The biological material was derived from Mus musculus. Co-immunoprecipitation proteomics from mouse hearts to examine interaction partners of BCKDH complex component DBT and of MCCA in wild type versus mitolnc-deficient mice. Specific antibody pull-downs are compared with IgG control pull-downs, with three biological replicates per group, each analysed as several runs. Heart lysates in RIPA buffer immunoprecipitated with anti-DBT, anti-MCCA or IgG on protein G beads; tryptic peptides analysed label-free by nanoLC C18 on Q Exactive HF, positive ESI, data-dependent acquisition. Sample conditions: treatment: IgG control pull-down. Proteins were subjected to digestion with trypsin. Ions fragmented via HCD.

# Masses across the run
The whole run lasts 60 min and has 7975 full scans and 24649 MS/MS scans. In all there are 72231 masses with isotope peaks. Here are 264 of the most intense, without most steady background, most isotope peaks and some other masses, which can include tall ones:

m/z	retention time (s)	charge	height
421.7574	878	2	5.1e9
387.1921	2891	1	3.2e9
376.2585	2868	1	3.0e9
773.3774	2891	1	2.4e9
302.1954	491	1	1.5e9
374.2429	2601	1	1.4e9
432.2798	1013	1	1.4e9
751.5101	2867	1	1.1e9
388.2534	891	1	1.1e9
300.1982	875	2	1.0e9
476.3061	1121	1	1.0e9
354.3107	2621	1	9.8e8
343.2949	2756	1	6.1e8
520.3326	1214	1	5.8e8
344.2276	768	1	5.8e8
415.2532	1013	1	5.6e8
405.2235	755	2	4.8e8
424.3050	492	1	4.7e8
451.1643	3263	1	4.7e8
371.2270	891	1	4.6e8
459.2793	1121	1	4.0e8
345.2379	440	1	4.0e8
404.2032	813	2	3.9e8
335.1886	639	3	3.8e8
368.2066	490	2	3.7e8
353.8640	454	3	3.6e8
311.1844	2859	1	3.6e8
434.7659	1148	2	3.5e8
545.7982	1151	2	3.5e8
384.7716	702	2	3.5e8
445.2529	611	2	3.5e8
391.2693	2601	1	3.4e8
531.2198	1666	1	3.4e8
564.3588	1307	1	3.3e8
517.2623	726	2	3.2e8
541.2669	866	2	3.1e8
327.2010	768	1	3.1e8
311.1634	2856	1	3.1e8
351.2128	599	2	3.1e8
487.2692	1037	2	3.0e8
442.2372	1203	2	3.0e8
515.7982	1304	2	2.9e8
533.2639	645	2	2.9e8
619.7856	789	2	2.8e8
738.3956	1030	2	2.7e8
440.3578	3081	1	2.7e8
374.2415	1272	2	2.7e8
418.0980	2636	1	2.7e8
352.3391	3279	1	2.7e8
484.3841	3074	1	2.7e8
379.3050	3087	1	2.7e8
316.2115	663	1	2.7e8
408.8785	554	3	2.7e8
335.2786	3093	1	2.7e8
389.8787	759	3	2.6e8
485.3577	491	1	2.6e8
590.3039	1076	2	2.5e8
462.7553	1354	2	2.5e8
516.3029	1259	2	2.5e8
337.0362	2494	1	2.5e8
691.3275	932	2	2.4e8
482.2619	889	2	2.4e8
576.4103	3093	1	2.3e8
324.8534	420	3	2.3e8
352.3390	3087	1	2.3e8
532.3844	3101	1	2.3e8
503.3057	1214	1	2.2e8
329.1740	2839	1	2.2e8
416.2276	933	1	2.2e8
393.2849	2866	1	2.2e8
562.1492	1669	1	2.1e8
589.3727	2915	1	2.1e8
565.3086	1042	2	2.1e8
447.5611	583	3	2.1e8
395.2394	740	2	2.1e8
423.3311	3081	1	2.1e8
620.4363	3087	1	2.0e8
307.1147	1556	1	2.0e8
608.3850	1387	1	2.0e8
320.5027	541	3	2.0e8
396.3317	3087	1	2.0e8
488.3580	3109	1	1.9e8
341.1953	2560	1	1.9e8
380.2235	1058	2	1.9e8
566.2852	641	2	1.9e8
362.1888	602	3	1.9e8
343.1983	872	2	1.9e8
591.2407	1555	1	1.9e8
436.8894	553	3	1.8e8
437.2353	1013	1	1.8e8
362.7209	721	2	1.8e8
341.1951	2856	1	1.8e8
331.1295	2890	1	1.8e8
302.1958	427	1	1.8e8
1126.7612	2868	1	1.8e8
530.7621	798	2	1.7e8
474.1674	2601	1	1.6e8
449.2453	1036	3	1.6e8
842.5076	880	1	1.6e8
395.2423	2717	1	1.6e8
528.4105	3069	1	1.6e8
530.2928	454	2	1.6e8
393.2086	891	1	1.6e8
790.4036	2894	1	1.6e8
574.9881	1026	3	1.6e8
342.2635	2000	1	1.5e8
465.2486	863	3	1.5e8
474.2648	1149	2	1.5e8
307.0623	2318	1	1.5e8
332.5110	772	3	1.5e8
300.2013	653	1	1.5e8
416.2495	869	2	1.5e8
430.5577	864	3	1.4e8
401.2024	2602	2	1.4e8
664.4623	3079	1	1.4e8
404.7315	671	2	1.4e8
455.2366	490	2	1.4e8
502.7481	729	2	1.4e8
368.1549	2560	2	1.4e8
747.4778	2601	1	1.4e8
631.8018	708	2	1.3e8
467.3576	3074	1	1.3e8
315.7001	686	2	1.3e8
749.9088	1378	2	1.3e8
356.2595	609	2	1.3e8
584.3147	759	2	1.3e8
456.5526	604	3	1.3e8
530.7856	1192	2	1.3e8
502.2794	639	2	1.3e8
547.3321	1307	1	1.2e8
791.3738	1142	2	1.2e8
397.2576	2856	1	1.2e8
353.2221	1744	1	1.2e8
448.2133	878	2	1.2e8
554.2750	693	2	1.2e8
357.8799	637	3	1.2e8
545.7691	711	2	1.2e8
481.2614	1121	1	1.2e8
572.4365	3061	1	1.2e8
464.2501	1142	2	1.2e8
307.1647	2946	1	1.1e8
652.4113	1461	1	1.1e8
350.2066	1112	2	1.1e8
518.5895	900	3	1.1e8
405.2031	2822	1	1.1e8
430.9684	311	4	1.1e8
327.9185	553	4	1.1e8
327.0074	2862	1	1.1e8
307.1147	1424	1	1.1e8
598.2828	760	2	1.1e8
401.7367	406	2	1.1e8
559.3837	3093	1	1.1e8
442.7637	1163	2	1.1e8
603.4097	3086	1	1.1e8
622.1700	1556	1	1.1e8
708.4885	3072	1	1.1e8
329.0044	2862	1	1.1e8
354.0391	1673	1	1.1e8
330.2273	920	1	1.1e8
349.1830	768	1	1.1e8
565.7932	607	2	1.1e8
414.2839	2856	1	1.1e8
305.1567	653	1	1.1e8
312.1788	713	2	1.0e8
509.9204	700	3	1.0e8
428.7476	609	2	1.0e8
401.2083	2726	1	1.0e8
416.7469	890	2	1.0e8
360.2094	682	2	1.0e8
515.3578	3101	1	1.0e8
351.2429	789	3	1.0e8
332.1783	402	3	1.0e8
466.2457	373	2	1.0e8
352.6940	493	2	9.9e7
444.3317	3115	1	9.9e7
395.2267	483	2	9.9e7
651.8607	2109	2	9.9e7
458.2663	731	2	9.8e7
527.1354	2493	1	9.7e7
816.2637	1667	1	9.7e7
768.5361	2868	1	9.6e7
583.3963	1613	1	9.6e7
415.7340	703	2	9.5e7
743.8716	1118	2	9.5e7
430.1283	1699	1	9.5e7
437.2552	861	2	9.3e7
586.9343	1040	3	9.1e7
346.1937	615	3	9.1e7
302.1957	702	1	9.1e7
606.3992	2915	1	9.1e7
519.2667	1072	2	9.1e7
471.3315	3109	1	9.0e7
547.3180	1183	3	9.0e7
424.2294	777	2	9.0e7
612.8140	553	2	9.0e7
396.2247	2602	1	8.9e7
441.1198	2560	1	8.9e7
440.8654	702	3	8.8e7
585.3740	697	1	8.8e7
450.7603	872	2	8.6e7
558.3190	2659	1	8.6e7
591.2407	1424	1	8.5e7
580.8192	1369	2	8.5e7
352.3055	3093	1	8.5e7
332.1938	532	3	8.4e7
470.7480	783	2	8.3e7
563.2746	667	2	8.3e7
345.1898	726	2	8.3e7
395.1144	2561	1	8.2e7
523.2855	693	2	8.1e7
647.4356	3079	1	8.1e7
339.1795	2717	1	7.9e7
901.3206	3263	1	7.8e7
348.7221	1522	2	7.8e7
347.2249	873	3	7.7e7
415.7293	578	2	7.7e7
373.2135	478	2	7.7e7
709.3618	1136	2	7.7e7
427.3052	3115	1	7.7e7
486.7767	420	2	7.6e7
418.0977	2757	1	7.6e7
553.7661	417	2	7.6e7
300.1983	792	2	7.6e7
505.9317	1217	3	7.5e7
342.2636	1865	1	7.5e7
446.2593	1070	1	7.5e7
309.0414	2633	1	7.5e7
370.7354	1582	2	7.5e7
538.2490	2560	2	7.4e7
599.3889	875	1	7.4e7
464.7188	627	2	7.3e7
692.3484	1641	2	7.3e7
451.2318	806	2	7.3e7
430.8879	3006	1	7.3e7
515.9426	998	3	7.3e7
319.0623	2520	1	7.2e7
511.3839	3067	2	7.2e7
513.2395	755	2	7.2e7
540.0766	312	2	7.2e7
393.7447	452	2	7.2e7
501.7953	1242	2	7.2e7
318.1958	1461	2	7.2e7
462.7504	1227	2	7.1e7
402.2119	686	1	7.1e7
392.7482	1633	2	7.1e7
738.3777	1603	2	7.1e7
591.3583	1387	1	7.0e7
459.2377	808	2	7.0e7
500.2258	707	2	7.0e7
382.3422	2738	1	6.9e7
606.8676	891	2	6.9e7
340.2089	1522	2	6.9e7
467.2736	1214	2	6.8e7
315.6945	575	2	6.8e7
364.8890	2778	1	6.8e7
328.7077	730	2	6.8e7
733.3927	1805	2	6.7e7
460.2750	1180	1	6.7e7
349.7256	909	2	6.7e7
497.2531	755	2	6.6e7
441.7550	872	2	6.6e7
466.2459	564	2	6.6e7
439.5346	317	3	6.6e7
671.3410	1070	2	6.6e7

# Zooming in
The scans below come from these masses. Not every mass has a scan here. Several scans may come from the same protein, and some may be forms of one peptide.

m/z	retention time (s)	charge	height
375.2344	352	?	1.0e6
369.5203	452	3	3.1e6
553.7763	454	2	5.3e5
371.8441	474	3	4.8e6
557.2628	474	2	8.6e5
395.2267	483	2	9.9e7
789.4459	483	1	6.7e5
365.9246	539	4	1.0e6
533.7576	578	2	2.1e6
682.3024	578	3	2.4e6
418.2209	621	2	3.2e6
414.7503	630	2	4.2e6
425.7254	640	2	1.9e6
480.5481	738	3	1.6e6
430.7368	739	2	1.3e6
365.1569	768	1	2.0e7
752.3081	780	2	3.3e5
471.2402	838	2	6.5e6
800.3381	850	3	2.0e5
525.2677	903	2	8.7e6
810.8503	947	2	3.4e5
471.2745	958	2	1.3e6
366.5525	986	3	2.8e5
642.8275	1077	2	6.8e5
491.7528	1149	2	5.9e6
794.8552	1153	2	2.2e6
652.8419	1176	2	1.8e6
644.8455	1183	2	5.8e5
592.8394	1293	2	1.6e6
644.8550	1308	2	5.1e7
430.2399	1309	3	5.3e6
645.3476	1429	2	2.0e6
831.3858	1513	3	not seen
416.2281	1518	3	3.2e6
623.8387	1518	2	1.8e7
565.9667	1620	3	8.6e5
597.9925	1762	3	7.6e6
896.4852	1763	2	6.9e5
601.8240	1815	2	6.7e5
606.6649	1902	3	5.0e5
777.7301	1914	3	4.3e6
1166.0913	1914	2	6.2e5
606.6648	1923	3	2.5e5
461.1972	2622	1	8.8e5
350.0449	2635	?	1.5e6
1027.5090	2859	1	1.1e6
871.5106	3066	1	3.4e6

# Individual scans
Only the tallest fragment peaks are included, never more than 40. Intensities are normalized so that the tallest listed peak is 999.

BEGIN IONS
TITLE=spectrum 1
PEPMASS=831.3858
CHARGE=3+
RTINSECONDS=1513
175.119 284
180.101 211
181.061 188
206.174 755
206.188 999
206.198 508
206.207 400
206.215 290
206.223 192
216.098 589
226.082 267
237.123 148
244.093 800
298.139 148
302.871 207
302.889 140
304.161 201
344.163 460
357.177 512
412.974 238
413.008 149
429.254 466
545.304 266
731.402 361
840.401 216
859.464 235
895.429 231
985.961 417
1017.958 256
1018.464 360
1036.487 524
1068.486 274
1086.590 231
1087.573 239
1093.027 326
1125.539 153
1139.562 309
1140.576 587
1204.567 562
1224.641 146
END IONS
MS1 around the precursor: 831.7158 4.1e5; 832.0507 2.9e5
Potential peptides:
- NELTYQM(ox)EQDHN(deam)LQSVLQER, probability 70%
- NELTYQM(ox)EQ(deam)DHNLQSVLQER, probability 10%
- NELTYQ(deam)M(ox)EQDHNLQSVLQER, probability 10%
Same sequence; the site is what is uncertain.
Protein: ATP-dependent RNA helicase A (Dhx9, O70133)
Fragment matches (top candidate):
244.093	b2
216.098	a2
1036.487	y17-CH4SO^2
357.177	b3
985.961	y16-CH4SO^2
731.402	y6
1018.464	y16^2 isotope
175.119	y1
1068.486	y17^2
226.082	b2-H2O
545.304	y4
1017.958	y16^2
1087.573	y9
859.464	y7
304.161	y2
1224.641	y10

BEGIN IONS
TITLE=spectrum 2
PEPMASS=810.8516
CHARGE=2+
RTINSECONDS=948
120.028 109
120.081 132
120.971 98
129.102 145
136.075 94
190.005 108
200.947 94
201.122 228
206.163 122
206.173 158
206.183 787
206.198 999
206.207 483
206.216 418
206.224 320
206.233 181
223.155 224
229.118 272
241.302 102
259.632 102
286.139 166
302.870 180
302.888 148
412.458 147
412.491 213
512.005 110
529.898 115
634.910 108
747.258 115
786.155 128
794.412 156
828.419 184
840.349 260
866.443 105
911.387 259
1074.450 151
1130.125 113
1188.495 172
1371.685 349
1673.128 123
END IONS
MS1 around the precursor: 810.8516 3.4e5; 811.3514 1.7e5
Potential peptides:
- VEGFNYAGM(diox)GNSTNK, probability 35%
Protein: ATP-dependent RNA helicase A (Dhx9, O70133), if the peptide is right
Fragment matches:
229.118	b2
840.349	y8
911.387	y9
201.122	a2
1188.495	y11
286.139	b3
1074.450	y10
129.102	y1-H2O
120.081	imm F
136.075	imm Y

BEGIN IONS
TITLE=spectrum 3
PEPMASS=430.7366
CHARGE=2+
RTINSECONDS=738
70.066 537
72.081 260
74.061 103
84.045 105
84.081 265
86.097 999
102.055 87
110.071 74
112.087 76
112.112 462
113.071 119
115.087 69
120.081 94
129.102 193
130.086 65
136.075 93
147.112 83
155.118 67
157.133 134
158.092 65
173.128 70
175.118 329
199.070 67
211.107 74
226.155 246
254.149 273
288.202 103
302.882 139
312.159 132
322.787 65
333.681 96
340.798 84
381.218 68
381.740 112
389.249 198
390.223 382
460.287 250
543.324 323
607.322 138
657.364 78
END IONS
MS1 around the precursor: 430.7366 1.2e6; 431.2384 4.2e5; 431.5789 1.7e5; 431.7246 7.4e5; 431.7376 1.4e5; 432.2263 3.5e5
Potential peptides:
- (+26)-LNM(ox)ATLR, probability 85%
Protein: ATP-dependent RNA helicase A (Dhx9, O70133)
Fragment matches:
86.097	imm L/I
112.112	a1
175.118	y1
543.324	y5-CH4SO
254.149	b2
460.287	y4
226.155	a2
389.249	y3
607.322	y5
74.061	imm T
288.202	y2
657.364	y6-CH4SO
112.087	imm R-NH3
158.092	y1-NH3

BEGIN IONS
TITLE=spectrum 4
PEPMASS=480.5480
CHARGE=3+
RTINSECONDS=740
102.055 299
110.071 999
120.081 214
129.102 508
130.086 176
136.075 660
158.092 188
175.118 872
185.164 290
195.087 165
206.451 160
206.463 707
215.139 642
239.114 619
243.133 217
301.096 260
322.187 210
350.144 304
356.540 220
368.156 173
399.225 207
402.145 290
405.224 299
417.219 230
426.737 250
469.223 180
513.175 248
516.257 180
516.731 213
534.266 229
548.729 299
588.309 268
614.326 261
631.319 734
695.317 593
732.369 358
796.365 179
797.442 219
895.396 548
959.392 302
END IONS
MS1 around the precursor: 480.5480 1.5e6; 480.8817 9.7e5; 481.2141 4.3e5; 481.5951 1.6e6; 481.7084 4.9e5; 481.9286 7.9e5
Potential peptides:
- LETHM(diox)TPEM(ox)FR, probability 90%
Protein: ATP-dependent RNA helicase A (Dhx9, O70133)
Fragment matches:
110.071	imm H
175.118	y1
631.319	y5-CH4SO
215.139	a2
695.317	y5
895.396	y7-CH4SO
732.369	y6-CH4SO
350.144	int(ETH-H2O)
959.392	y7
102.055	imm E
548.729	y8^2
405.224	y3-CH4SO
402.145	int(THM(diox))
534.266	y4-CH4SO
243.133	b2
120.081	imm F
516.731	y8-CH4SO^2
322.187	y2
158.092	y1-NH3
469.223	y3
796.365	y6
368.156	int(ETH)

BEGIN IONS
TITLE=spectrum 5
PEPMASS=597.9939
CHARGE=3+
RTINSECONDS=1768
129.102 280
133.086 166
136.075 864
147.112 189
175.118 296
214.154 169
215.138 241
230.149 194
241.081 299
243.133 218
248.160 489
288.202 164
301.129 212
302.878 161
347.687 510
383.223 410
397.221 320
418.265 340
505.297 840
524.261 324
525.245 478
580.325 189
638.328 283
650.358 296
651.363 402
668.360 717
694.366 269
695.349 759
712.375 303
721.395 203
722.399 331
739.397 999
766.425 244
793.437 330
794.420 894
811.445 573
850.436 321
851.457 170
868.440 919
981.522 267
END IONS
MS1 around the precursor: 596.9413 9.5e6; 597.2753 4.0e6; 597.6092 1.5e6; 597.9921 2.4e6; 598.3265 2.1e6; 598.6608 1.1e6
Potential peptides:
- QLYHLGVIEAYSGLTK, probability 99%
Protein: ATP-dependent RNA helicase A (Dhx9, O70133)
Fragment matches:
739.397	y7
868.440	y8
794.420	b7-NH3
136.075	imm Y
505.297	y5
695.349	b6-NH3
668.360	y6
811.445	b7
347.687	b6-H2O^2
248.160	y2
525.245	b4-NH3
418.265	y4
793.437	b7-H2O
524.261	b4-H2O
850.436	y8-H2O
397.221	b7-H2O^2
712.375	b6
638.328	b5-NH3
129.102	y1-H2O
694.366	b6-H2O
981.522	y9
215.138	int(LT)
243.133	int(IE)
301.129	int(YH)
230.149	y2-H2O
147.112	y1
214.154	a2

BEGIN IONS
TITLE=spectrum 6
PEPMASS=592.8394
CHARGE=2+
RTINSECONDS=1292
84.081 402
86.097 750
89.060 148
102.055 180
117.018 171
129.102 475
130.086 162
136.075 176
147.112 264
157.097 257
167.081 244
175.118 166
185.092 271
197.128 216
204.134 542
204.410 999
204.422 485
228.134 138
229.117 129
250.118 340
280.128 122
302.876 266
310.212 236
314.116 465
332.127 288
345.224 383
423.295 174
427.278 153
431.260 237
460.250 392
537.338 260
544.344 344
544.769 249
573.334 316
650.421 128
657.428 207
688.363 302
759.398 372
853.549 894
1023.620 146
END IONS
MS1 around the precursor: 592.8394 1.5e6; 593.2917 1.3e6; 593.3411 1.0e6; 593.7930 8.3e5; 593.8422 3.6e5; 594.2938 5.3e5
Potential peptides:
- PSM(ox)PVILNIGK, probability 99%
Protein: ATP-dependent RNA helicase A (Dhx9, O70133)
Fragment matches:
853.549	y8
86.097	imm L/I
204.134	y2
129.102	y1-H2O
314.116	b3-H2O
84.081	imm K-NH3
544.344	y5
332.127	b3
185.092	b2
147.112	y1
537.338	int(PVILN)
157.097	a2
167.081	b2-H2O
431.260	y4
310.212	int(PVI)
197.128	int(PV)
657.428	y6
423.295	int(PVIL)
130.086	y1-NH3
427.278	y8^2
1023.620	y10-CH4SO
228.134	int(LN)
650.421	int(PVILNI)

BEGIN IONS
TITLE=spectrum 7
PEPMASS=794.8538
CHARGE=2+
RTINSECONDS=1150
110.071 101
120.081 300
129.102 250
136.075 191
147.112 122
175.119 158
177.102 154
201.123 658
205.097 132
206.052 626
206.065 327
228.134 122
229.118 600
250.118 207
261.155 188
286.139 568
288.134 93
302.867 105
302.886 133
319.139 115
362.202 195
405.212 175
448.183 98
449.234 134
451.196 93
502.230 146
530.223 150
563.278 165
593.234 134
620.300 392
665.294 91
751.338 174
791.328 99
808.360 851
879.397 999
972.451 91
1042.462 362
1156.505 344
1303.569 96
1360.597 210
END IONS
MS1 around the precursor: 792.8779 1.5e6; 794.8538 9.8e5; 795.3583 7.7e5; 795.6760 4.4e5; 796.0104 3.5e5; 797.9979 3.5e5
Potential peptides:
- VEGFNYAGMGNSTNK, probability 99%
Protein: ATP-dependent RNA helicase A (Dhx9, O70133)
Fragment matches:
879.397	y9
808.360	y8
201.123	a2
229.118	b2
286.139	b3
620.300	y6
1042.462	y10
1156.505	y11
120.081	imm F
129.102	y1-H2O
1360.597	y13
362.202	y3
136.075	imm Y
261.155	y2
751.338	y7
563.278	y5
177.102	int(GF-CO)
530.223	b5-NH3
449.234	y4
205.097	int(GF)
147.112	y1
319.139	int(GFN)
791.328	y8-NH3
448.183	int(EGFN)
1303.569	y12

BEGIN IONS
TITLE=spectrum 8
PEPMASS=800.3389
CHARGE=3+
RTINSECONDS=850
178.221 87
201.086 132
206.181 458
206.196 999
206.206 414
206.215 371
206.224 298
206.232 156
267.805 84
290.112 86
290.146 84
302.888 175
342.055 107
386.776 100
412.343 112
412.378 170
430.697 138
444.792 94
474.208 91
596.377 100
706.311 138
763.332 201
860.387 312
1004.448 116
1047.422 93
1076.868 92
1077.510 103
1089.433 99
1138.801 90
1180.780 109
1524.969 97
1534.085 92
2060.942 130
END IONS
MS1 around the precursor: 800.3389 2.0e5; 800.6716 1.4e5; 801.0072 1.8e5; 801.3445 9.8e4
Potential peptides:
- AEAENNSGVESSGYGSPGPTW(diox)DR, probability 40%
Protein: a variant or close relative of ATP-dependent RNA helicase A (Dhx9, O70133), if the peptide is right
Fragment matches:
860.387	y7
763.332	y6
430.697	y7^2
706.311	y5
201.086	b2
1004.448	y9
474.208	y8^2
290.146	y2

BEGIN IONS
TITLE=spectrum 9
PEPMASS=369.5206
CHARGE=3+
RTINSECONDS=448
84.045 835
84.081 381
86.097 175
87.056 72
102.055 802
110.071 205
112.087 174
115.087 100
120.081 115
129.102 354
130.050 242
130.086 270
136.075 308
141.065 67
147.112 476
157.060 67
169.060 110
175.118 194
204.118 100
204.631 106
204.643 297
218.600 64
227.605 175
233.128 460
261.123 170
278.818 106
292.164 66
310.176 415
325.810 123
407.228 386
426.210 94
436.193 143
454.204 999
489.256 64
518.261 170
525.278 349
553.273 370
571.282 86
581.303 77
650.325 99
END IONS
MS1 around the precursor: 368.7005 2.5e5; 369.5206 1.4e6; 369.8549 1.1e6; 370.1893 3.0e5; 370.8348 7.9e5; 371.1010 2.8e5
Potential peptides:
- EGERVEPYK, probability 99%
Protein: ATP-dependent RNA helicase A (Dhx9, O70133)
Fragment matches:
454.204	b4-H2O
84.045	imm E-H2O
102.055	a1
147.112	y1
233.128	int(PY-CO)
310.176	y2
407.228	y3
84.081	imm K-NH3
553.273	b5-H2O
129.102	y1-H2O
136.075	imm Y
130.086	y1-NH3
227.605	b4-H2O^2
112.087	imm R-NH3
518.261	y4-H2O
261.123	int(PY)
169.060	b2-H2O
204.118	y3^2
571.282	b5
292.164	y2-H2O
489.256	y8^2

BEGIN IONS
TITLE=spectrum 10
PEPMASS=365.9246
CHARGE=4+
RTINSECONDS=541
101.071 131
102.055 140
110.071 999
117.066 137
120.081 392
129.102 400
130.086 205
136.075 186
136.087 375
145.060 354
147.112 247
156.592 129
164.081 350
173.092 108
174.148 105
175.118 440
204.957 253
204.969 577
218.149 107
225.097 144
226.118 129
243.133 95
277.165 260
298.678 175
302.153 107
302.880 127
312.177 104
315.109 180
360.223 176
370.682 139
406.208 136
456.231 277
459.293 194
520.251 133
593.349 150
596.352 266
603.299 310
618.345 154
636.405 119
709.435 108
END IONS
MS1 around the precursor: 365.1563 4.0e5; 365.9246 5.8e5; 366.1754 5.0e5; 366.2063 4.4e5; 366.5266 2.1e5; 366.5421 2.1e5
Potential peptides:
- (+26)-HLENNSHFGSHR, probability 85%
Protein: ATP-dependent RNA helicase A (Dhx9, O70133)
Fragment matches:
110.071	imm H
175.118	y1
120.081	imm F
136.087	a1
145.060	int(GS)
164.081	b1
603.299	y5
456.231	y4
277.165	b2
225.097	int(SH)
102.055	imm E
370.682	y6^2
117.066	int(GS-CO)
406.208	b3
520.251	b4
156.592	y2^2
302.153	y5^2
312.177	y2
243.133	int(LE)

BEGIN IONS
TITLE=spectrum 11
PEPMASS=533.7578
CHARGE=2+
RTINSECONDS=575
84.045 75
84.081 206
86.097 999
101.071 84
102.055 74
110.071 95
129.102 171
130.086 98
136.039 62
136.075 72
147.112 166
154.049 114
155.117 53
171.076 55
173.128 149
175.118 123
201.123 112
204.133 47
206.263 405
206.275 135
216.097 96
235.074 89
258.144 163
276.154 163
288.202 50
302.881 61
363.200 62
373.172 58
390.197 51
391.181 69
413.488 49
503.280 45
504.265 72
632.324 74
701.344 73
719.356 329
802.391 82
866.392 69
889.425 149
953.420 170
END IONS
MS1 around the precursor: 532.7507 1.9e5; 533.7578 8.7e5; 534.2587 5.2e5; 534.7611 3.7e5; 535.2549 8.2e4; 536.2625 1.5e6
Potential peptides:
- LSM(ox)SQ(deam)LNEK, probability 55%
- LSM(ox)SQLN(deam)EK, probability 40%
Same sequence; the site is what is uncertain.
Protein: ATP-dependent RNA helicase A (Dhx9, O70133)
Fragment matches (top candidate):
86.097	imm L/I
719.356	y6
84.081	imm K-NH3
129.102	y1-H2O
953.420	y8
147.112	y1
276.154	y2
258.144	y2-H2O
173.128	a2
889.425	y8-CH4SO
201.123	b2
130.086	y1-NH3
235.074	int(SM(ox))
802.391	y7-CH4SO
84.045	imm E-H2O
102.055	imm E
632.324	y5
701.344	y6-H2O
866.392	y7
373.172	y3-NH3
390.197	y3
503.280	y4

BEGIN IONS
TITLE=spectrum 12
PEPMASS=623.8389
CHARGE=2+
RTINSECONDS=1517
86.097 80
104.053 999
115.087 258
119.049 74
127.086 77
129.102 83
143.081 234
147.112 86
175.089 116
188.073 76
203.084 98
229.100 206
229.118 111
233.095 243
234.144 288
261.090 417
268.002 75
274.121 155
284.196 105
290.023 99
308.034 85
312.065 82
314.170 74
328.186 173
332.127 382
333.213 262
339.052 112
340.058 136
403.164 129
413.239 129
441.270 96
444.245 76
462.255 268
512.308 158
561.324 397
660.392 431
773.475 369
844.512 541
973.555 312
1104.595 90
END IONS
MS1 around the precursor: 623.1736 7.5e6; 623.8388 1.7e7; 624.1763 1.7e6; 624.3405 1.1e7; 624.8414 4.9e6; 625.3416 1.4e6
Potential peptides:
- AAMEALVVEVSK, probability 99%
Protein: ATP-dependent RNA helicase A (Dhx9, O70133)
Fragment matches:
104.053	imm M
844.512	y8
660.392	y6
261.090	int(ME)
561.324	y5
332.127	int(AME)
773.475	y7
973.555	y9
234.144	y2
462.255	y4
333.213	y3
115.087	a2
233.095	int(ME-CO)
143.081	b2
328.186	int(VVE)
274.121	b3
413.239	int(EALV)
403.164	b4
175.089	int(AM-CO)
229.118	int(VE)
284.196	int(ALV)
203.084	int(AM)
441.270	int(LVVE)
1104.595	y10
147.112	y1
129.102	y1-H2O
86.097	imm L/I
444.245	y4-H2O
314.170	int(EAL)

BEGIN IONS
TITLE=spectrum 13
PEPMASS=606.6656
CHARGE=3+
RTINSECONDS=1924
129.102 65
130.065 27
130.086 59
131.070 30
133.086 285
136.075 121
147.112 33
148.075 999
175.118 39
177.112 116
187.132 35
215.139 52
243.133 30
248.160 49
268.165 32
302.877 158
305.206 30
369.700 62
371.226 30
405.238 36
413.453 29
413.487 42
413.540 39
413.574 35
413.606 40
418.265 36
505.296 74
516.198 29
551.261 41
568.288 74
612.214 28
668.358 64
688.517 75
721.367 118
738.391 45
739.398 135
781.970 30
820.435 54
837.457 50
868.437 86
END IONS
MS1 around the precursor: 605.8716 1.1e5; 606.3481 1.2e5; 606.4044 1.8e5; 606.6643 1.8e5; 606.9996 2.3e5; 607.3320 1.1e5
Against scan 5, this peptide measures about 26.02 Da heavier. The peaks in common include that scan's y1, y2, y4, y5, y6, y7 and y8. Shifted by that mass: that scan's b6 to 738.391, b7 to 837.457.
Potential peptides:
- (+26)-QLYHLGVIEAYSGLTK, probability 85%
Protein: ATP-dependent RNA helicase A (Dhx9, O70133)
Fragment matches:
739.398	y7
136.075	imm Y
721.367	b6-NH3
868.437	y8
568.288	b4
505.296	y5
129.102	y1-H2O
668.358	y6
369.700	b6^2
130.086	y1-NH3
820.435	b7-NH3
837.457	b7
248.160	y2
738.391	b6
551.261	b4-NH3
418.265	y4
147.112	y1
268.165	b2

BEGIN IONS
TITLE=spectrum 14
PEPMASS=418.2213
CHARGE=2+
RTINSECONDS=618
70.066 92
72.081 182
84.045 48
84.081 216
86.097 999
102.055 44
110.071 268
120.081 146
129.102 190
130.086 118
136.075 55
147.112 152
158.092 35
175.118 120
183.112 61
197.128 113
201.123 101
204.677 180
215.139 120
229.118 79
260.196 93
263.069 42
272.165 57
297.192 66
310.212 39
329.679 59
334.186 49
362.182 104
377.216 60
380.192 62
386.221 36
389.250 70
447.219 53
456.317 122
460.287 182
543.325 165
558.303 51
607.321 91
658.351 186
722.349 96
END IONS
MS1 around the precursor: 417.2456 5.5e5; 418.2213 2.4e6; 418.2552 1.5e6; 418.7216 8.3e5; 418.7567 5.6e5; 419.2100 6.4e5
Compared with scan 3, the neutral mass is about 25.03 Da lighter. Recurring here: scan 3's y1, y3, y4 and y5. Shifted by that mass: scan 3's b2 to 229.118.
Potential peptides:
- LN(deam)M(ox)ATLR, probability 99%
Protein: ATP-dependent RNA helicase A (Dhx9, O70133)
Fragment matches:
86.097	imm L/I
658.351	y6-CH4SO
460.287	y4
543.325	y5-CH4SO
175.118	y1
201.123	a2
722.349	y6
607.321	y5
229.118	b2
389.250	y3
386.221	p-CH4SO^2
158.092	y1-NH3

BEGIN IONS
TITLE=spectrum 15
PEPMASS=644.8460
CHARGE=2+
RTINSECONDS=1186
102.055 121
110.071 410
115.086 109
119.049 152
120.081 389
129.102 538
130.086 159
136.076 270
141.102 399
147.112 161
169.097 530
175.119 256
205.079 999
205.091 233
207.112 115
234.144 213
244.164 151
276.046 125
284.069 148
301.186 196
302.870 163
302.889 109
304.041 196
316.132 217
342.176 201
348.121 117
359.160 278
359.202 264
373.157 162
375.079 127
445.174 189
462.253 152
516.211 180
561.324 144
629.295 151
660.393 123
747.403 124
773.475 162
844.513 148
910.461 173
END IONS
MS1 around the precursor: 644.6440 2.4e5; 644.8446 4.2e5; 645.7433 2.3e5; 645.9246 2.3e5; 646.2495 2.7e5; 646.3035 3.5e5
Against scan 12, the neutral mass is about 42.01 Da heavier. Recurring here: that scan's y1, y2, y4, y5, y6, y7 and y8. Moved by the same mass: scan 12's b3 to 316.132, b4 to 445.174.
Potential peptides:
- (+26)-AAM(ox)EALVVEVSK, probability 90%
Protein: ATP-dependent RNA helicase A (Dhx9, O70133)
Fragment matches:
129.102	y1-H2O
169.097	b2
141.102	a2
316.132	b3
234.144	y2
445.174	b4
516.211	b5
773.475	y7
147.112	y1
130.086	y1-NH3
462.253	y4
629.295	b6
844.513	y8
561.324	y5
660.393	y6
102.055	imm E
348.121	int(AM(ox)E)

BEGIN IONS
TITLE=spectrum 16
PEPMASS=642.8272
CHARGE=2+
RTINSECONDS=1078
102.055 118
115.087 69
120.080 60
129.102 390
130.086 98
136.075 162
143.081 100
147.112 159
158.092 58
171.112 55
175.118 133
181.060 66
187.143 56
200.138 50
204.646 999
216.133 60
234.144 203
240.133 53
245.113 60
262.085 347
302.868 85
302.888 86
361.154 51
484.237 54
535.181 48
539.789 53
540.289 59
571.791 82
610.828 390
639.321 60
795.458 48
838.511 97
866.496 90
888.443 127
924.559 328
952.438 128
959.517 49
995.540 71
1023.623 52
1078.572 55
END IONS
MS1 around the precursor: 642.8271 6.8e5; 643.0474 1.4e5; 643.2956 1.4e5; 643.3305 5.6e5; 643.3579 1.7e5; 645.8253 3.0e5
Compared with scan 12, the neutral mass is about 37.98 Da heavier. Shared peaks include that scan's b2, y1 and y2.
Potential peptides:
- AAM(ox)EALVVEVSK and a sodium ion in place of a proton (+21.982 Da), position not fixed by the fragments, probability 90%
Protein: ATP-dependent RNA helicase A (Dhx9, O70133)
Fragment matches:
610.828	p-CH4SO^2
129.102	y1-H2O
234.144	y2
147.112	y1
952.438	b9
888.443	b9-CH4SO
102.055	imm E
143.081	b2
130.086	y1-NH3
866.496	y8
571.791	y10^2
995.540	y9
115.087	a2
216.133	y2-H2O
540.289	y10-CH4SO^2 isotope
1078.572	y10-CH4SO
484.237	y4
539.789	y10-CH4SO^2
795.458	y7

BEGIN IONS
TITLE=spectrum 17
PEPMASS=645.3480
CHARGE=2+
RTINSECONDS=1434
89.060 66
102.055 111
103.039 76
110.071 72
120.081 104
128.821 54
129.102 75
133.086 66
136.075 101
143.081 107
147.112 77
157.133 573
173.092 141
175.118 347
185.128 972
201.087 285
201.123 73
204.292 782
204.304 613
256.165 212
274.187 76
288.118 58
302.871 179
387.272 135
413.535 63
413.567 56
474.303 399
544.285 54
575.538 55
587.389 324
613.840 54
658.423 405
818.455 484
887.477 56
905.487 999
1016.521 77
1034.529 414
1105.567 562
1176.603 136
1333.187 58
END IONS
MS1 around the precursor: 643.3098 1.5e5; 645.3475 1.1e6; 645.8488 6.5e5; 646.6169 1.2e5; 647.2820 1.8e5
Potential peptides:
- LAAQ(deam)SC(cam)ALSLVR, probability 99%
Protein: ATP-dependent RNA helicase A (Dhx9, O70133)
Fragment matches:
905.487	y8
185.128	b2
157.133	a2
1105.567	y10
818.455	y7
1034.529	y9
658.423	y6
474.303	y4
175.118	y1
587.389	y5
201.087	int(AQ(deam))
256.165	b3
173.092	int(AQ(deam)-CO)
1176.603	y11
387.272	y3
143.081	int(AA)
274.187	y2
201.123	int(LS)
288.118	int(AQ(deam)S)
887.477	y8-H2O
544.285	y10-H2O^2

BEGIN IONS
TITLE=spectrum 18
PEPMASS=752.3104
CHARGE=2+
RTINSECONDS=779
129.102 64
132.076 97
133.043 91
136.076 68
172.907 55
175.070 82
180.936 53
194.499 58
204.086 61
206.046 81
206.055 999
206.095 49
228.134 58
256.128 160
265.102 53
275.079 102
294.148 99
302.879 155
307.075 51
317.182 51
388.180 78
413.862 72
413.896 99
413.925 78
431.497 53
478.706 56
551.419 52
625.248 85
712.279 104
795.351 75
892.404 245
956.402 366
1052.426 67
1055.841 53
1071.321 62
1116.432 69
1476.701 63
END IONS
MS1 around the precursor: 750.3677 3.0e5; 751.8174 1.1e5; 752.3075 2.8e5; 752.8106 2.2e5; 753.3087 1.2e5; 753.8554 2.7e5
Potential peptides:
- SSVNC(cam)PFSSQ(deam)DM(ox)K, probability 95%
Protein: ATP-dependent RNA helicase A (Dhx9, O70133)
Fragment matches:
956.402	y8
892.404	y8-CH4SO
256.128	b3-H2O
712.279	y6
294.148	y2
133.043	imm C(cam)
625.248	y5
175.070	b2
388.180	b4
795.351	y7-CH4SO
1116.432	y9
1052.426	y9-CH4SO
129.102	y1-H2O
478.706	y8^2

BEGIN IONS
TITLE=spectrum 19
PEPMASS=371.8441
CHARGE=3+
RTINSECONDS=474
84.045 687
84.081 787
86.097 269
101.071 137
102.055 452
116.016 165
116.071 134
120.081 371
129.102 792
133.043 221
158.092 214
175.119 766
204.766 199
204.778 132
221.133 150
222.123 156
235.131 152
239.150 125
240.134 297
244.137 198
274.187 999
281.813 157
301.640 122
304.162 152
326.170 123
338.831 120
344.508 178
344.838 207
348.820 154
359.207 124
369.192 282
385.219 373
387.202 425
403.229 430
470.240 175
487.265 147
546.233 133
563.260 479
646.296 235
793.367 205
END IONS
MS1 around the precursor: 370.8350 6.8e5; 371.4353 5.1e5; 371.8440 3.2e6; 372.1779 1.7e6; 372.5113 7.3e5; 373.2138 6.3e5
Potential peptides:
- QKFM(ox)C(cam)EVR, probability 99%
Protein: ATP-dependent RNA helicase A (Dhx9, O70133)
Fragment matches:
274.187	y2
84.081	imm K-NH3
175.119	y1
84.045	imm E-H2O
563.260	y4
102.055	imm E
403.229	y3
387.202	b3-NH3
385.219	y3-H2O
120.081	b2-H2O^2
240.134	b2-NH3
646.296	y5-CH4SO
133.043	imm C(cam)
158.092	y1-NH3
793.367	y6-CH4SO
487.265	b4-CH4SO
101.071	a1
546.233	y4-NH3
239.150	b2-H2O

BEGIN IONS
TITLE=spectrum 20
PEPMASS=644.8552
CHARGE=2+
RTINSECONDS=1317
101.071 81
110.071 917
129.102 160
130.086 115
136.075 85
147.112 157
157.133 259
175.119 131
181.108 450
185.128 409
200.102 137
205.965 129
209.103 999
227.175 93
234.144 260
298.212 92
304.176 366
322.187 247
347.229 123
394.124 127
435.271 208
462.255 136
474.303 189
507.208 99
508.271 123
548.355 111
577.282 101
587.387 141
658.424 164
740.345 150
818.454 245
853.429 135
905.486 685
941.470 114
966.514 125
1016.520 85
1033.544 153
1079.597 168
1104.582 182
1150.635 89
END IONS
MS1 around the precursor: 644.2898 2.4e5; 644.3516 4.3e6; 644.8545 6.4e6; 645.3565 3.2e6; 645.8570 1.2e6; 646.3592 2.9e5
Compared with scan 17, the neutral mass is about 0.99 Da lighter. Recurring here: that scan's b2, y1, y4, y5, y6, y7 and y8. Moved by the same mass: scan 17's y9 to 1033.544, y10 to 1104.582.
Potential peptides:
- LAAQSC(cam)ALSLVR, probability 99%
Protein: ATP-dependent RNA helicase A (Dhx9, O70133)
Fragment matches:
905.486	y8
185.128	b2
157.133	a2
818.454	y7
474.303	y4
1104.582	y10
658.424	y6
1033.544	y9
587.387	y5
175.119	y1
508.271	y9-H2O^2
1016.520	y9-NH3
101.071	imm Q
Apparently also in the isolation window: HALIIYDDLSK (2+), giving y1 147.112, b2 209.103, y2 234.144, b3 322.187, y3 347.229, b4 435.271, y4 462.255, b5 548.355, y5 577.282, y6 740.345, y7 853.429, b8 941.470, y8 966.514, y9 1079.597, y10 1150.635

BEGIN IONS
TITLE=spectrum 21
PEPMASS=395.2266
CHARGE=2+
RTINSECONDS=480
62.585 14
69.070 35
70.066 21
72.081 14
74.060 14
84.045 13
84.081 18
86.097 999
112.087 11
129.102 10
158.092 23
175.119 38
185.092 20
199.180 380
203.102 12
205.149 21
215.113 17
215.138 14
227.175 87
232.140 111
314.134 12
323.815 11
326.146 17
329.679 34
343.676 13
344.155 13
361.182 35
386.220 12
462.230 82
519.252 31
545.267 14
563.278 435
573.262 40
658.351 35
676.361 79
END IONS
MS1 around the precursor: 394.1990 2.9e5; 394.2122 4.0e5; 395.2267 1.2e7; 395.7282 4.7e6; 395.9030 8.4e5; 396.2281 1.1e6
Potential peptides:
- ILTTEGR, probability 99%
Protein: ATP-dependent RNA helicase A (Dhx9, O70133)
Fragment matches:
86.097	imm L/I
563.278	y5
199.180	a2
232.140	y2
227.175	b2
462.230	y4
676.361	y6
175.119	y1
658.351	y6-H2O
361.182	y3
329.679	y6-H2O^2
158.092	y1-NH3
185.092	int(TT-H2O)
215.113	y2-NH3
215.138	int(LT)
74.060	imm T
545.267	y5-H2O
84.045	imm E-H2O
344.155	y3-NH3
386.220	p-H2O^2
203.102	int(TT)
112.087	imm R-NH3

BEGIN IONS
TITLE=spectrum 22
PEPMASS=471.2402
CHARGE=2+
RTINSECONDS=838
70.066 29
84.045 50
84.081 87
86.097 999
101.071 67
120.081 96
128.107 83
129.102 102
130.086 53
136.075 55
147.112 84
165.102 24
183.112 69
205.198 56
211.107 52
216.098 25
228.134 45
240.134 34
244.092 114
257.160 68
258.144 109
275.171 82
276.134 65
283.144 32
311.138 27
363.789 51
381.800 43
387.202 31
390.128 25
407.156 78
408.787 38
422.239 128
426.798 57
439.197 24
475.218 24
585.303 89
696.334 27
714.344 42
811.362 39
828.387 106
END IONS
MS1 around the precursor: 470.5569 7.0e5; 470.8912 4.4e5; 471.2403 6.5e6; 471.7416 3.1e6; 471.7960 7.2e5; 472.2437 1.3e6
Potential peptides:
- LNQ(deam)YFQK, probability 99%
Protein: ATP-dependent RNA helicase A (Dhx9, O70133)
Fragment matches:
86.097	imm L/I
422.239	y3
244.092	int(NQ(deam))
258.144	y2-NH3
828.387	y6
129.102	y1-H2O
120.081	imm F
585.303	y4
84.081	imm K-NH3
147.112	y1
275.171	y2
407.156	int(NQ(deam)Y)
257.160	y2-H2O
101.071	imm Q
276.134	int(FQ)
136.075	imm Y
130.086	y1-NH3
211.107	b2-NH3
84.045	imm Q-NH3
228.134	b2
714.344	y5
811.362	y6-NH3
283.144	int(YF-CO)
311.138	int(YF)
216.098	int(NQ(deam)-CO)
439.197	int(YFQ)

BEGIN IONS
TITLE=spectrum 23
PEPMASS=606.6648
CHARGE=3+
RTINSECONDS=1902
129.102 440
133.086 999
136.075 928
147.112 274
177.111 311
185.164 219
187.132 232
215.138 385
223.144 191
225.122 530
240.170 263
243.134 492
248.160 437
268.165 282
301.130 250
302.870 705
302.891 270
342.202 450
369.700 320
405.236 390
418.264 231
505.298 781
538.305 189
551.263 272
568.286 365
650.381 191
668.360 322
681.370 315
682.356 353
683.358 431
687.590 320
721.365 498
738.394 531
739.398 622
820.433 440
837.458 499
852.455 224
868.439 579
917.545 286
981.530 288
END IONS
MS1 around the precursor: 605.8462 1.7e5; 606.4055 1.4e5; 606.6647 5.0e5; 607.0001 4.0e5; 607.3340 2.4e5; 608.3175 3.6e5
The same precursor as scan 13 and at about the same time. Recurring here: that scan's b7, y1, y2, y4, y5, y6, y7 and y8.
Potential peptides:
- (+26)-QLYHLGVIEAYSGLTK, probability 85%
Protein: ATP-dependent RNA helicase A (Dhx9, O70133)
Fragment matches:
136.075	imm Y
505.298	y5
739.398	y7
868.439	y8
738.394	b6
225.122	int(IE-H2O)
837.458	b7
721.365	b6-NH3
243.134	int(IE)
342.202	int(VIE)
129.102	y1-H2O
820.433	b7-NH3
248.160	y2
215.138	int(LT)
568.286	b4
668.360	y6
369.700	b6^2
681.370	b5
981.530	y9
268.165	b2
147.112	y1
551.263	b4-NH3
240.170	a2
301.130	int(YH)
418.264	y4

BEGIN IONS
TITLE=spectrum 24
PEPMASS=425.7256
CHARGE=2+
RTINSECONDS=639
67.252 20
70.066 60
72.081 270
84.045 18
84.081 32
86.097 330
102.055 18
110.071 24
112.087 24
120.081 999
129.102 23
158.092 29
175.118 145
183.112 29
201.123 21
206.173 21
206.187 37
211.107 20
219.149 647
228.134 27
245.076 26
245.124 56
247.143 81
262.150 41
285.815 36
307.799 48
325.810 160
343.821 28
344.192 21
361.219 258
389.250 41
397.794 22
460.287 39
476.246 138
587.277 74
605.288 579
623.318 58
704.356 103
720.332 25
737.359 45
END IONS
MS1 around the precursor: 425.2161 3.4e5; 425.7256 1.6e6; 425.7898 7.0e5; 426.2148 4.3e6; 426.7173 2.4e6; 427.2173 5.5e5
Relative to scan 3, this peptide measures about 10.02 Da lighter. Recurring here: scan 3's y1, y3 and y4.
Potential peptides:
- LNM(diox)ATLR, probability 75%
Protein: ATP-dependent RNA helicase A (Dhx9, O70133), if the peptide is right
Fragment matches:
86.097	imm L/I
175.118	y1
623.318	y5
737.359	y6
389.250	y3
460.287	y4
158.092	y1-NH3
228.134	b2
720.332	y6-NH3
112.087	imm R-NH3
211.107	b2-NH3

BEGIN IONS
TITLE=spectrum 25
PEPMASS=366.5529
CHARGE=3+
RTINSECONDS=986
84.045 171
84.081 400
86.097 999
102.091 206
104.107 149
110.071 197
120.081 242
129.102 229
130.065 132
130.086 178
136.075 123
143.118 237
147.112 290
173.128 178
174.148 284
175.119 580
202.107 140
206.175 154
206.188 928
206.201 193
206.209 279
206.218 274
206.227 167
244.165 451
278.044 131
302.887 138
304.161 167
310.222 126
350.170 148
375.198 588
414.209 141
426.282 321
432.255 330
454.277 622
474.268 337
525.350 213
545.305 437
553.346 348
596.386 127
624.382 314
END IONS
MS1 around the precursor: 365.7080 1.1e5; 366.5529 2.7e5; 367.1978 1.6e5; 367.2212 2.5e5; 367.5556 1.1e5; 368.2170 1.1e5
Potential peptides:
- (+26)-RISAVAVAER, probability 70%
Protein: ATP-dependent RNA helicase A (Dhx9, O70133), if the peptide is right
Fragment matches:
86.097	imm L/I
454.277	b4
375.198	y3
175.119	y1
545.305	y5
553.346	b5
474.268	y4
426.282	a4
624.382	b6
525.350	a5
84.045	imm E-H2O
304.161	y2
596.386	a6

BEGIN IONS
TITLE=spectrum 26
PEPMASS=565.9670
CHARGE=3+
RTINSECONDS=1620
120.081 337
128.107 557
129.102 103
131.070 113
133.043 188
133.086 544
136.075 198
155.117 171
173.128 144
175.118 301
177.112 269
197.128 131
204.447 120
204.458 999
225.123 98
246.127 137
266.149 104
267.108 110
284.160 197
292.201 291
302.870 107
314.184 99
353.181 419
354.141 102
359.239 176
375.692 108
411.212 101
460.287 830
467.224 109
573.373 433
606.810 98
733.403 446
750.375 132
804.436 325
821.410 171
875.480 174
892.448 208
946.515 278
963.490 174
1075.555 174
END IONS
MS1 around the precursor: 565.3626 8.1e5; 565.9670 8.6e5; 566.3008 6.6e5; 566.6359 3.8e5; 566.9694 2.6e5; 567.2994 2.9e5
Potential peptides:
- (ac)-LQISHEAAAC(cam)ITALR, probability 80%
Protein: a variant or close relative of ATP-dependent RNA helicase A (Dhx9, O70133), if the peptide is right
Fragment matches:
460.287	y4
128.107	a1
733.403	y6
573.373	y5
804.436	y7
175.118	y1
946.515	y9
892.448	b8
284.160	b2
133.043	imm C(cam)
359.239	y3
963.490	b9
875.480	y8
1075.555	y10
821.410	b7
750.375	b6
267.108	int(HE)
467.224	int(ISHE)
375.692	b6^2
266.149	b2-H2O
354.141	int(SHE)
411.212	b7^2
606.810	y11^2

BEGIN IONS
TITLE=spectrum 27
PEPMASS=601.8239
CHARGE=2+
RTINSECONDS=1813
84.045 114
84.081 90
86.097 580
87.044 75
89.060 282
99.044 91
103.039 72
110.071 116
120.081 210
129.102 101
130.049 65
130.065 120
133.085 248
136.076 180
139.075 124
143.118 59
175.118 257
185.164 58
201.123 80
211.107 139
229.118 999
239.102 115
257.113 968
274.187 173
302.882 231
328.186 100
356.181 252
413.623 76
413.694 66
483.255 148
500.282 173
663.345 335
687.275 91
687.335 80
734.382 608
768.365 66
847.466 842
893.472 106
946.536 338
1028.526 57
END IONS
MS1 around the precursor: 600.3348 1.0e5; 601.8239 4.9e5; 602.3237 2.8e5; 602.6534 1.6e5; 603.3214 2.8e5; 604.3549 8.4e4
Potential peptides:
- (ac)-DVVLAYPEVR, probability 80%
Protein: ATP-dependent RNA helicase A (Dhx9, O70133), if the peptide is right
Fragment matches:
229.118	a2
257.113	b2
847.466	y7
734.382	y6
86.097	imm L/I
946.536	y8
663.345	y5
175.118	y1
356.181	b3
136.076	imm Y
274.187	y2
500.282	y4
483.255	y4-NH3
239.102	b2-H2O
84.045	imm E-H2O
328.186	a3
130.049	a1
1028.526	b9

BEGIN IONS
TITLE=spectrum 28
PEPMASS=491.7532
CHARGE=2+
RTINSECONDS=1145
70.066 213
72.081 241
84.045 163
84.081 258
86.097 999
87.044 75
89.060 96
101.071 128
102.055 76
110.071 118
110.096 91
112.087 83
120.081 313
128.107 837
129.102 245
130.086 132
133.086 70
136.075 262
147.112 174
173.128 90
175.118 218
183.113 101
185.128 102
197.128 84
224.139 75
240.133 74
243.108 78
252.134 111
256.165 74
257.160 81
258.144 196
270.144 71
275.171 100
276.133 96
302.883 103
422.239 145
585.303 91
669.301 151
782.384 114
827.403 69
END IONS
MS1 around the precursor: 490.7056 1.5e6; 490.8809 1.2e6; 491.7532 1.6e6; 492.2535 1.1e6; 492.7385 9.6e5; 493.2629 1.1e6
Against scan 22, this peptide measures about 41.03 Da heavier. The peaks in common include scan 22's y1, y2, y3 and y4.
Potential peptides:
- (ac)-LNQYFQK, probability 90%
Protein: ATP-dependent RNA helicase A (Dhx9, O70133)
Fragment matches:
86.097	imm L/I
128.107	a1
120.081	imm F
136.075	imm Y
84.081	imm K-NH3
129.102	y1-H2O
258.144	y2-NH3
147.112	y1
84.045	imm Q-NH3
422.239	y3
130.086	y1-NH3
101.071	imm Q
252.134	b2-H2O
275.171	y2
276.133	int(FQ)
585.303	y4
257.160	y2-H2O
243.108	int(NQ)
270.144	b2
827.403	y6

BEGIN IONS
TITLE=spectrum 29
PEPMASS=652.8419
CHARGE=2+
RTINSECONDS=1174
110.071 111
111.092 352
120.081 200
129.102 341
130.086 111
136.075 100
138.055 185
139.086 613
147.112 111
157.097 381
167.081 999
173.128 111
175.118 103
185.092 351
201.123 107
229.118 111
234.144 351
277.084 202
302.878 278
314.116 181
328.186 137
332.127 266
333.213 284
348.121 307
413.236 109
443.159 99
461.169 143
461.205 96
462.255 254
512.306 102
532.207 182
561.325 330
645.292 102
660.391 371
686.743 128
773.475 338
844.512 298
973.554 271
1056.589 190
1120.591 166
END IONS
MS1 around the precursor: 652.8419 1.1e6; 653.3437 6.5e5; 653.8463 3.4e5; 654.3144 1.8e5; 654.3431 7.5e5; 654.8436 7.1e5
Relative to scan 15, the neutral mass is about 15.99 Da heavier. Shared peaks include scan 15's y1, y2, y4, y5, y6, y7 and y8. Shifted by that mass: that scan's b2 to 185.092, b3 to 332.127, b4 to 461.169, b5 to 532.207, b6 to 645.292.
Potential peptides:
- (ac)-AAM(ox)EALVVEVSK, probability 70%
Protein: ATP-dependent RNA helicase A (Dhx9, O70133), if the peptide is right
Fragment matches:
167.081	b2-H2O
157.097	a2
660.391	y6
234.144	y2
185.092	b2
129.102	y1-H2O
773.475	y7
561.325	y5
348.121	int(AM(ox)E)
844.512	y8
333.213	y3
973.554	y9
332.127	b3
462.255	y4
277.084	int(M(ox)E)
1056.589	y10-CH4SO
532.207	b5
314.116	b3-H2O
1120.591	y10
461.169	b4
328.186	int(VVE)
229.118	int(VE)
147.112	y1
130.086	y1-NH3
413.236	int(EALV)
201.123	int(VE-CO)
645.292	b6
443.159	b4-H2O
461.205	int(M(ox)EAL)

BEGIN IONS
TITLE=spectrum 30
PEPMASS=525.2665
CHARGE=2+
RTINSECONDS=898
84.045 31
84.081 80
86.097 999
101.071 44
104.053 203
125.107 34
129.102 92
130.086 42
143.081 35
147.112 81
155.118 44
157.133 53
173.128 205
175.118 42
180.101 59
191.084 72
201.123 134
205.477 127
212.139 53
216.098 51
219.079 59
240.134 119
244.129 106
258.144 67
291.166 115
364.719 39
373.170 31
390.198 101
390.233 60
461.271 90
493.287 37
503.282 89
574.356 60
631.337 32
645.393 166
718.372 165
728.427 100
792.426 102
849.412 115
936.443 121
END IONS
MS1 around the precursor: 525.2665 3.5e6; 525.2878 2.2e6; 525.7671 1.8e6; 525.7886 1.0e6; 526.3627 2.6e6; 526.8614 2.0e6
Potential peptides:
- LSMSQLNEK, probability 99%
Protein: ATP-dependent RNA helicase A (Dhx9, O70133)
Fragment matches:
86.097	imm L/I
173.128	a2
104.053	imm M
718.372	y6
201.123	b2
936.443	y8
849.412	y7
390.198	y3
129.102	y1-H2O
503.282	y4
147.112	y1
84.081	imm K-NH3
191.084	int(SM-CO)
258.144	y2-H2O
219.079	int(SM)
216.098	int(SQ)
101.071	imm Q
130.086	y1-NH3
631.337	y5
373.170	y3-NH3
84.045	imm E-H2O
Apparently also in the isolation window: GSIM(ox)ALAVGSK (2+), giving y3 291.166, y4 390.233, y5 461.271, y6 574.356, y7 645.393, y8 792.426

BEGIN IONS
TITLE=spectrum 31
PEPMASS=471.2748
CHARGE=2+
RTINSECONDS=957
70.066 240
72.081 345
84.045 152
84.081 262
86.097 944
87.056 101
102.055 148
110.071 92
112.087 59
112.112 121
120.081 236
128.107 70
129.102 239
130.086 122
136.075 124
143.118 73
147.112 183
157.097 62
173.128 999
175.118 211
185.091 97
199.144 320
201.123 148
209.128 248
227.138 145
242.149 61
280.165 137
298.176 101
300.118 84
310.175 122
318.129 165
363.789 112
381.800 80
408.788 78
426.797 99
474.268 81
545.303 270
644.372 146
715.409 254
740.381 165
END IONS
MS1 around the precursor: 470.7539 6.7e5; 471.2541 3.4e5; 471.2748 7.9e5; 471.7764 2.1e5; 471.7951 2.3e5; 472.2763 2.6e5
Potential peptides:
- (+26)-ISAVAVAER, probability 85%
Protein: ATP-dependent RNA helicase A (Dhx9, O70133)
Fragment matches:
86.097	imm L/I
72.081	imm V
199.144	a2
545.303	y5
715.409	y7
209.128	b2-H2O
175.118	y1
84.045	imm E-H2O
102.055	imm E
644.372	y6
227.138	b2
280.165	b3-H2O
112.112	a1
298.176	b3
474.268	y4
242.149	int(AVA)
112.087	imm R-NH3

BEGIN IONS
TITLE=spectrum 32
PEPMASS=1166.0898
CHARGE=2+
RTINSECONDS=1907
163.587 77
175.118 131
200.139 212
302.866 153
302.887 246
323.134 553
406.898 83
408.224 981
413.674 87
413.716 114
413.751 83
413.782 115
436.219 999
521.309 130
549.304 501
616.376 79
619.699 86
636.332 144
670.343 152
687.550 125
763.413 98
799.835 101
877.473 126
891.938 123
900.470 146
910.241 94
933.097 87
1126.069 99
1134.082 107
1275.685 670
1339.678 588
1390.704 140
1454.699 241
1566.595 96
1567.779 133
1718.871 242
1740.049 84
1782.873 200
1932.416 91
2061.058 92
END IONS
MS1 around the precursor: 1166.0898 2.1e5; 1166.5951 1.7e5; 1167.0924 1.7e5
Potential peptides:
- (pyro)-QPNIISQLDPVNEHM(ox)LNTIR, probability 99%
Protein: ATP-dependent RNA helicase A (Dhx9, O70133)
Fragment matches:
436.219	b4
408.224	a4
1339.678	y11
323.134	b3
549.304	b5
1718.871	y15-CH4SO
1454.699	y12
1782.873	y15
670.343	y11^2
900.470	y7
636.332	b6
1390.704	y12-CH4SO
1567.779	y13
175.118	y1
521.309	a5
877.473	b8
891.938	y15^2
1134.082	p-CH4SO^2
763.413	y6
616.376	y5

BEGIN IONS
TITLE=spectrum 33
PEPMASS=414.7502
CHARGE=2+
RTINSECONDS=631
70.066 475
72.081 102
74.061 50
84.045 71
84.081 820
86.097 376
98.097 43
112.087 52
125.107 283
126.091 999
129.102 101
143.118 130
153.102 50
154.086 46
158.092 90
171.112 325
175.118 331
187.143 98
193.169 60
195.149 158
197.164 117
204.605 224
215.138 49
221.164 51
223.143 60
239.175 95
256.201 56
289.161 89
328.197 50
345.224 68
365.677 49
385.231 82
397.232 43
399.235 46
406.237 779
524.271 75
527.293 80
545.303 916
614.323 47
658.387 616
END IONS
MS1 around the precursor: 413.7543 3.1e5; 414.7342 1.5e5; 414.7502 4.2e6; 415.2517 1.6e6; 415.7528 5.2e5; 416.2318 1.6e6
Potential peptides:
- (ac)-KLEAGIR, probability 90%
Protein: ATP-dependent RNA helicase A (Dhx9, O70133)
Fragment matches:
545.303	y5
84.081	imm K-NH3
406.237	p-NH3^2
658.387	y6
86.097	imm L/I
175.118	y1
171.112	b1
143.118	a1
158.092	y1-NH3
527.293	y5-H2O
524.271	b5-NH3
84.045	imm E-H2O
345.224	y3
256.201	a2
112.087	imm R-NH3
328.197	y3-NH3
399.235	y4-NH3

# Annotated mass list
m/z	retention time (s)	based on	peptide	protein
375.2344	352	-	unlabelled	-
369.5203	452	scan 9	EGERVEPYK	Dhx9
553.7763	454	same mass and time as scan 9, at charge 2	EGERVEPYK	Dhx9
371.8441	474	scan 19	QKFM(ox)C(cam)EVR	Dhx9
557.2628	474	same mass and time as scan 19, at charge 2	QKFM(ox)C(cam)EVR	Dhx9
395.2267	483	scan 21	ILTTEGR	Dhx9
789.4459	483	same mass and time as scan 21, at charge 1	ILTTEGR	Dhx9
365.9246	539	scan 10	(+26)-HLENNSHFGSHR	Dhx9
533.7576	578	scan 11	LSM(ox)SQ(deam)LNEK (site uncertain)	Dhx9
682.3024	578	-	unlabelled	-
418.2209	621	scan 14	LN(deam)M(ox)ATLR	Dhx9
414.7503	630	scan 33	(ac)-KLEAGIR	Dhx9
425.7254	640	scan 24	LNM(diox)ATLR (uncertain)	Dhx9, if the peptide is right
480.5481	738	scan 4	LETHM(diox)TPEM(ox)FR	Dhx9
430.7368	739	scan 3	(+26)-LNM(ox)ATLR	Dhx9
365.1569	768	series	likely a PEG-type polymer or detergent, in a series 44.026 Da apart in neutral mass	-
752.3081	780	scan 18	SSVNC(cam)PFSSQ(deam)DM(ox)K	Dhx9
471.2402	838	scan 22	LNQ(deam)YFQK	Dhx9
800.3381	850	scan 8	AEAENNSGVESSGYGSPGPTW(diox)DR (only a guess)	a variant or close relative of Dhx9, if the peptide is right
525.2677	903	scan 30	LSMSQLNEK	Dhx9
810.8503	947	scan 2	VEGFNYAGM(diox)GNSTNK (only a guess)	Dhx9, if the peptide is right
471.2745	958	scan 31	(+26)-ISAVAVAER	Dhx9
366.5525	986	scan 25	(+26)-RISAVAVAER (uncertain)	Dhx9, if the peptide is right
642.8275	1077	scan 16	AAM(ox)EALVVEVSK, carrying a sodium ion in place of a proton (+21.982 Da) at an undetermined site	Dhx9
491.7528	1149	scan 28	(ac)-LNQYFQK	Dhx9
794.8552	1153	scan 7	VEGFNYAGMGNSTNK	Dhx9
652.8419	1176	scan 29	(ac)-AAM(ox)EALVVEVSK (uncertain)	Dhx9, if the peptide is right
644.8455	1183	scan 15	(+26)-AAM(ox)EALVVEVSK	Dhx9
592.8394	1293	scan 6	PSM(ox)PVILNIGK	Dhx9
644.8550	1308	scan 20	LAAQSC(cam)ALSLVR	Dhx9
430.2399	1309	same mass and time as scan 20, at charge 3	LAAQSC(cam)ALSLVR	Dhx9
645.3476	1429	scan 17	LAAQ(deam)SC(cam)ALSLVR	Dhx9
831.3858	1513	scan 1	NELTYQM(ox)EQDHN(deam)LQSVLQER (site uncertain)	Dhx9
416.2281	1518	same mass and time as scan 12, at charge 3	AAMEALVVEVSK	Dhx9
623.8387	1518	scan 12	AAMEALVVEVSK	Dhx9
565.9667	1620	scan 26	(ac)-LQISHEAAAC(cam)ITALR (uncertain)	a variant or close relative of Dhx9, if the peptide is right
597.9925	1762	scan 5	QLYHLGVIEAYSGLTK	Dhx9
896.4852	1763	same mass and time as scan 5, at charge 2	QLYHLGVIEAYSGLTK	Dhx9
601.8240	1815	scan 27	(ac)-DVVLAYPEVR (uncertain)	Dhx9, if the peptide is right
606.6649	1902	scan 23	(+26)-QLYHLGVIEAYSGLTK	Dhx9
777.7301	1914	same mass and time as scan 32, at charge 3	(pyro)-QPNIISQLDPVNEHM(ox)LNTIR	Dhx9
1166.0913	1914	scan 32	(pyro)-QPNIISQLDPVNEHM(ox)LNTIR	Dhx9
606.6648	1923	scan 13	(+26)-QLYHLGVIEAYSGLTK	Dhx9
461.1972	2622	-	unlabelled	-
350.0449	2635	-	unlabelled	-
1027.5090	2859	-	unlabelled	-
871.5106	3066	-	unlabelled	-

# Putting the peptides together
- Scans 1, 3, 4, 5, 6, 7, 9, 10, 11, 12, 13, 14, 15, 16, 17, 18, 19, 20, 21, 22, 23, 28, 30, 31, 32 and 33: 18 peptides of ATP-dependent RNA helicase A (Dhx9, O70133). These scans cover residues 32-54, 187-193, 239-266, 269-277, 306-316, 368-387, 450-458, 499-505, 624-632, 671-682, 787-797, 947-953, 1014-1020, 1027-1039 and 1106-1137 of its 1380 residues. Scans 2, 8, 24, 25, 26, 27 and 29 may belong here too.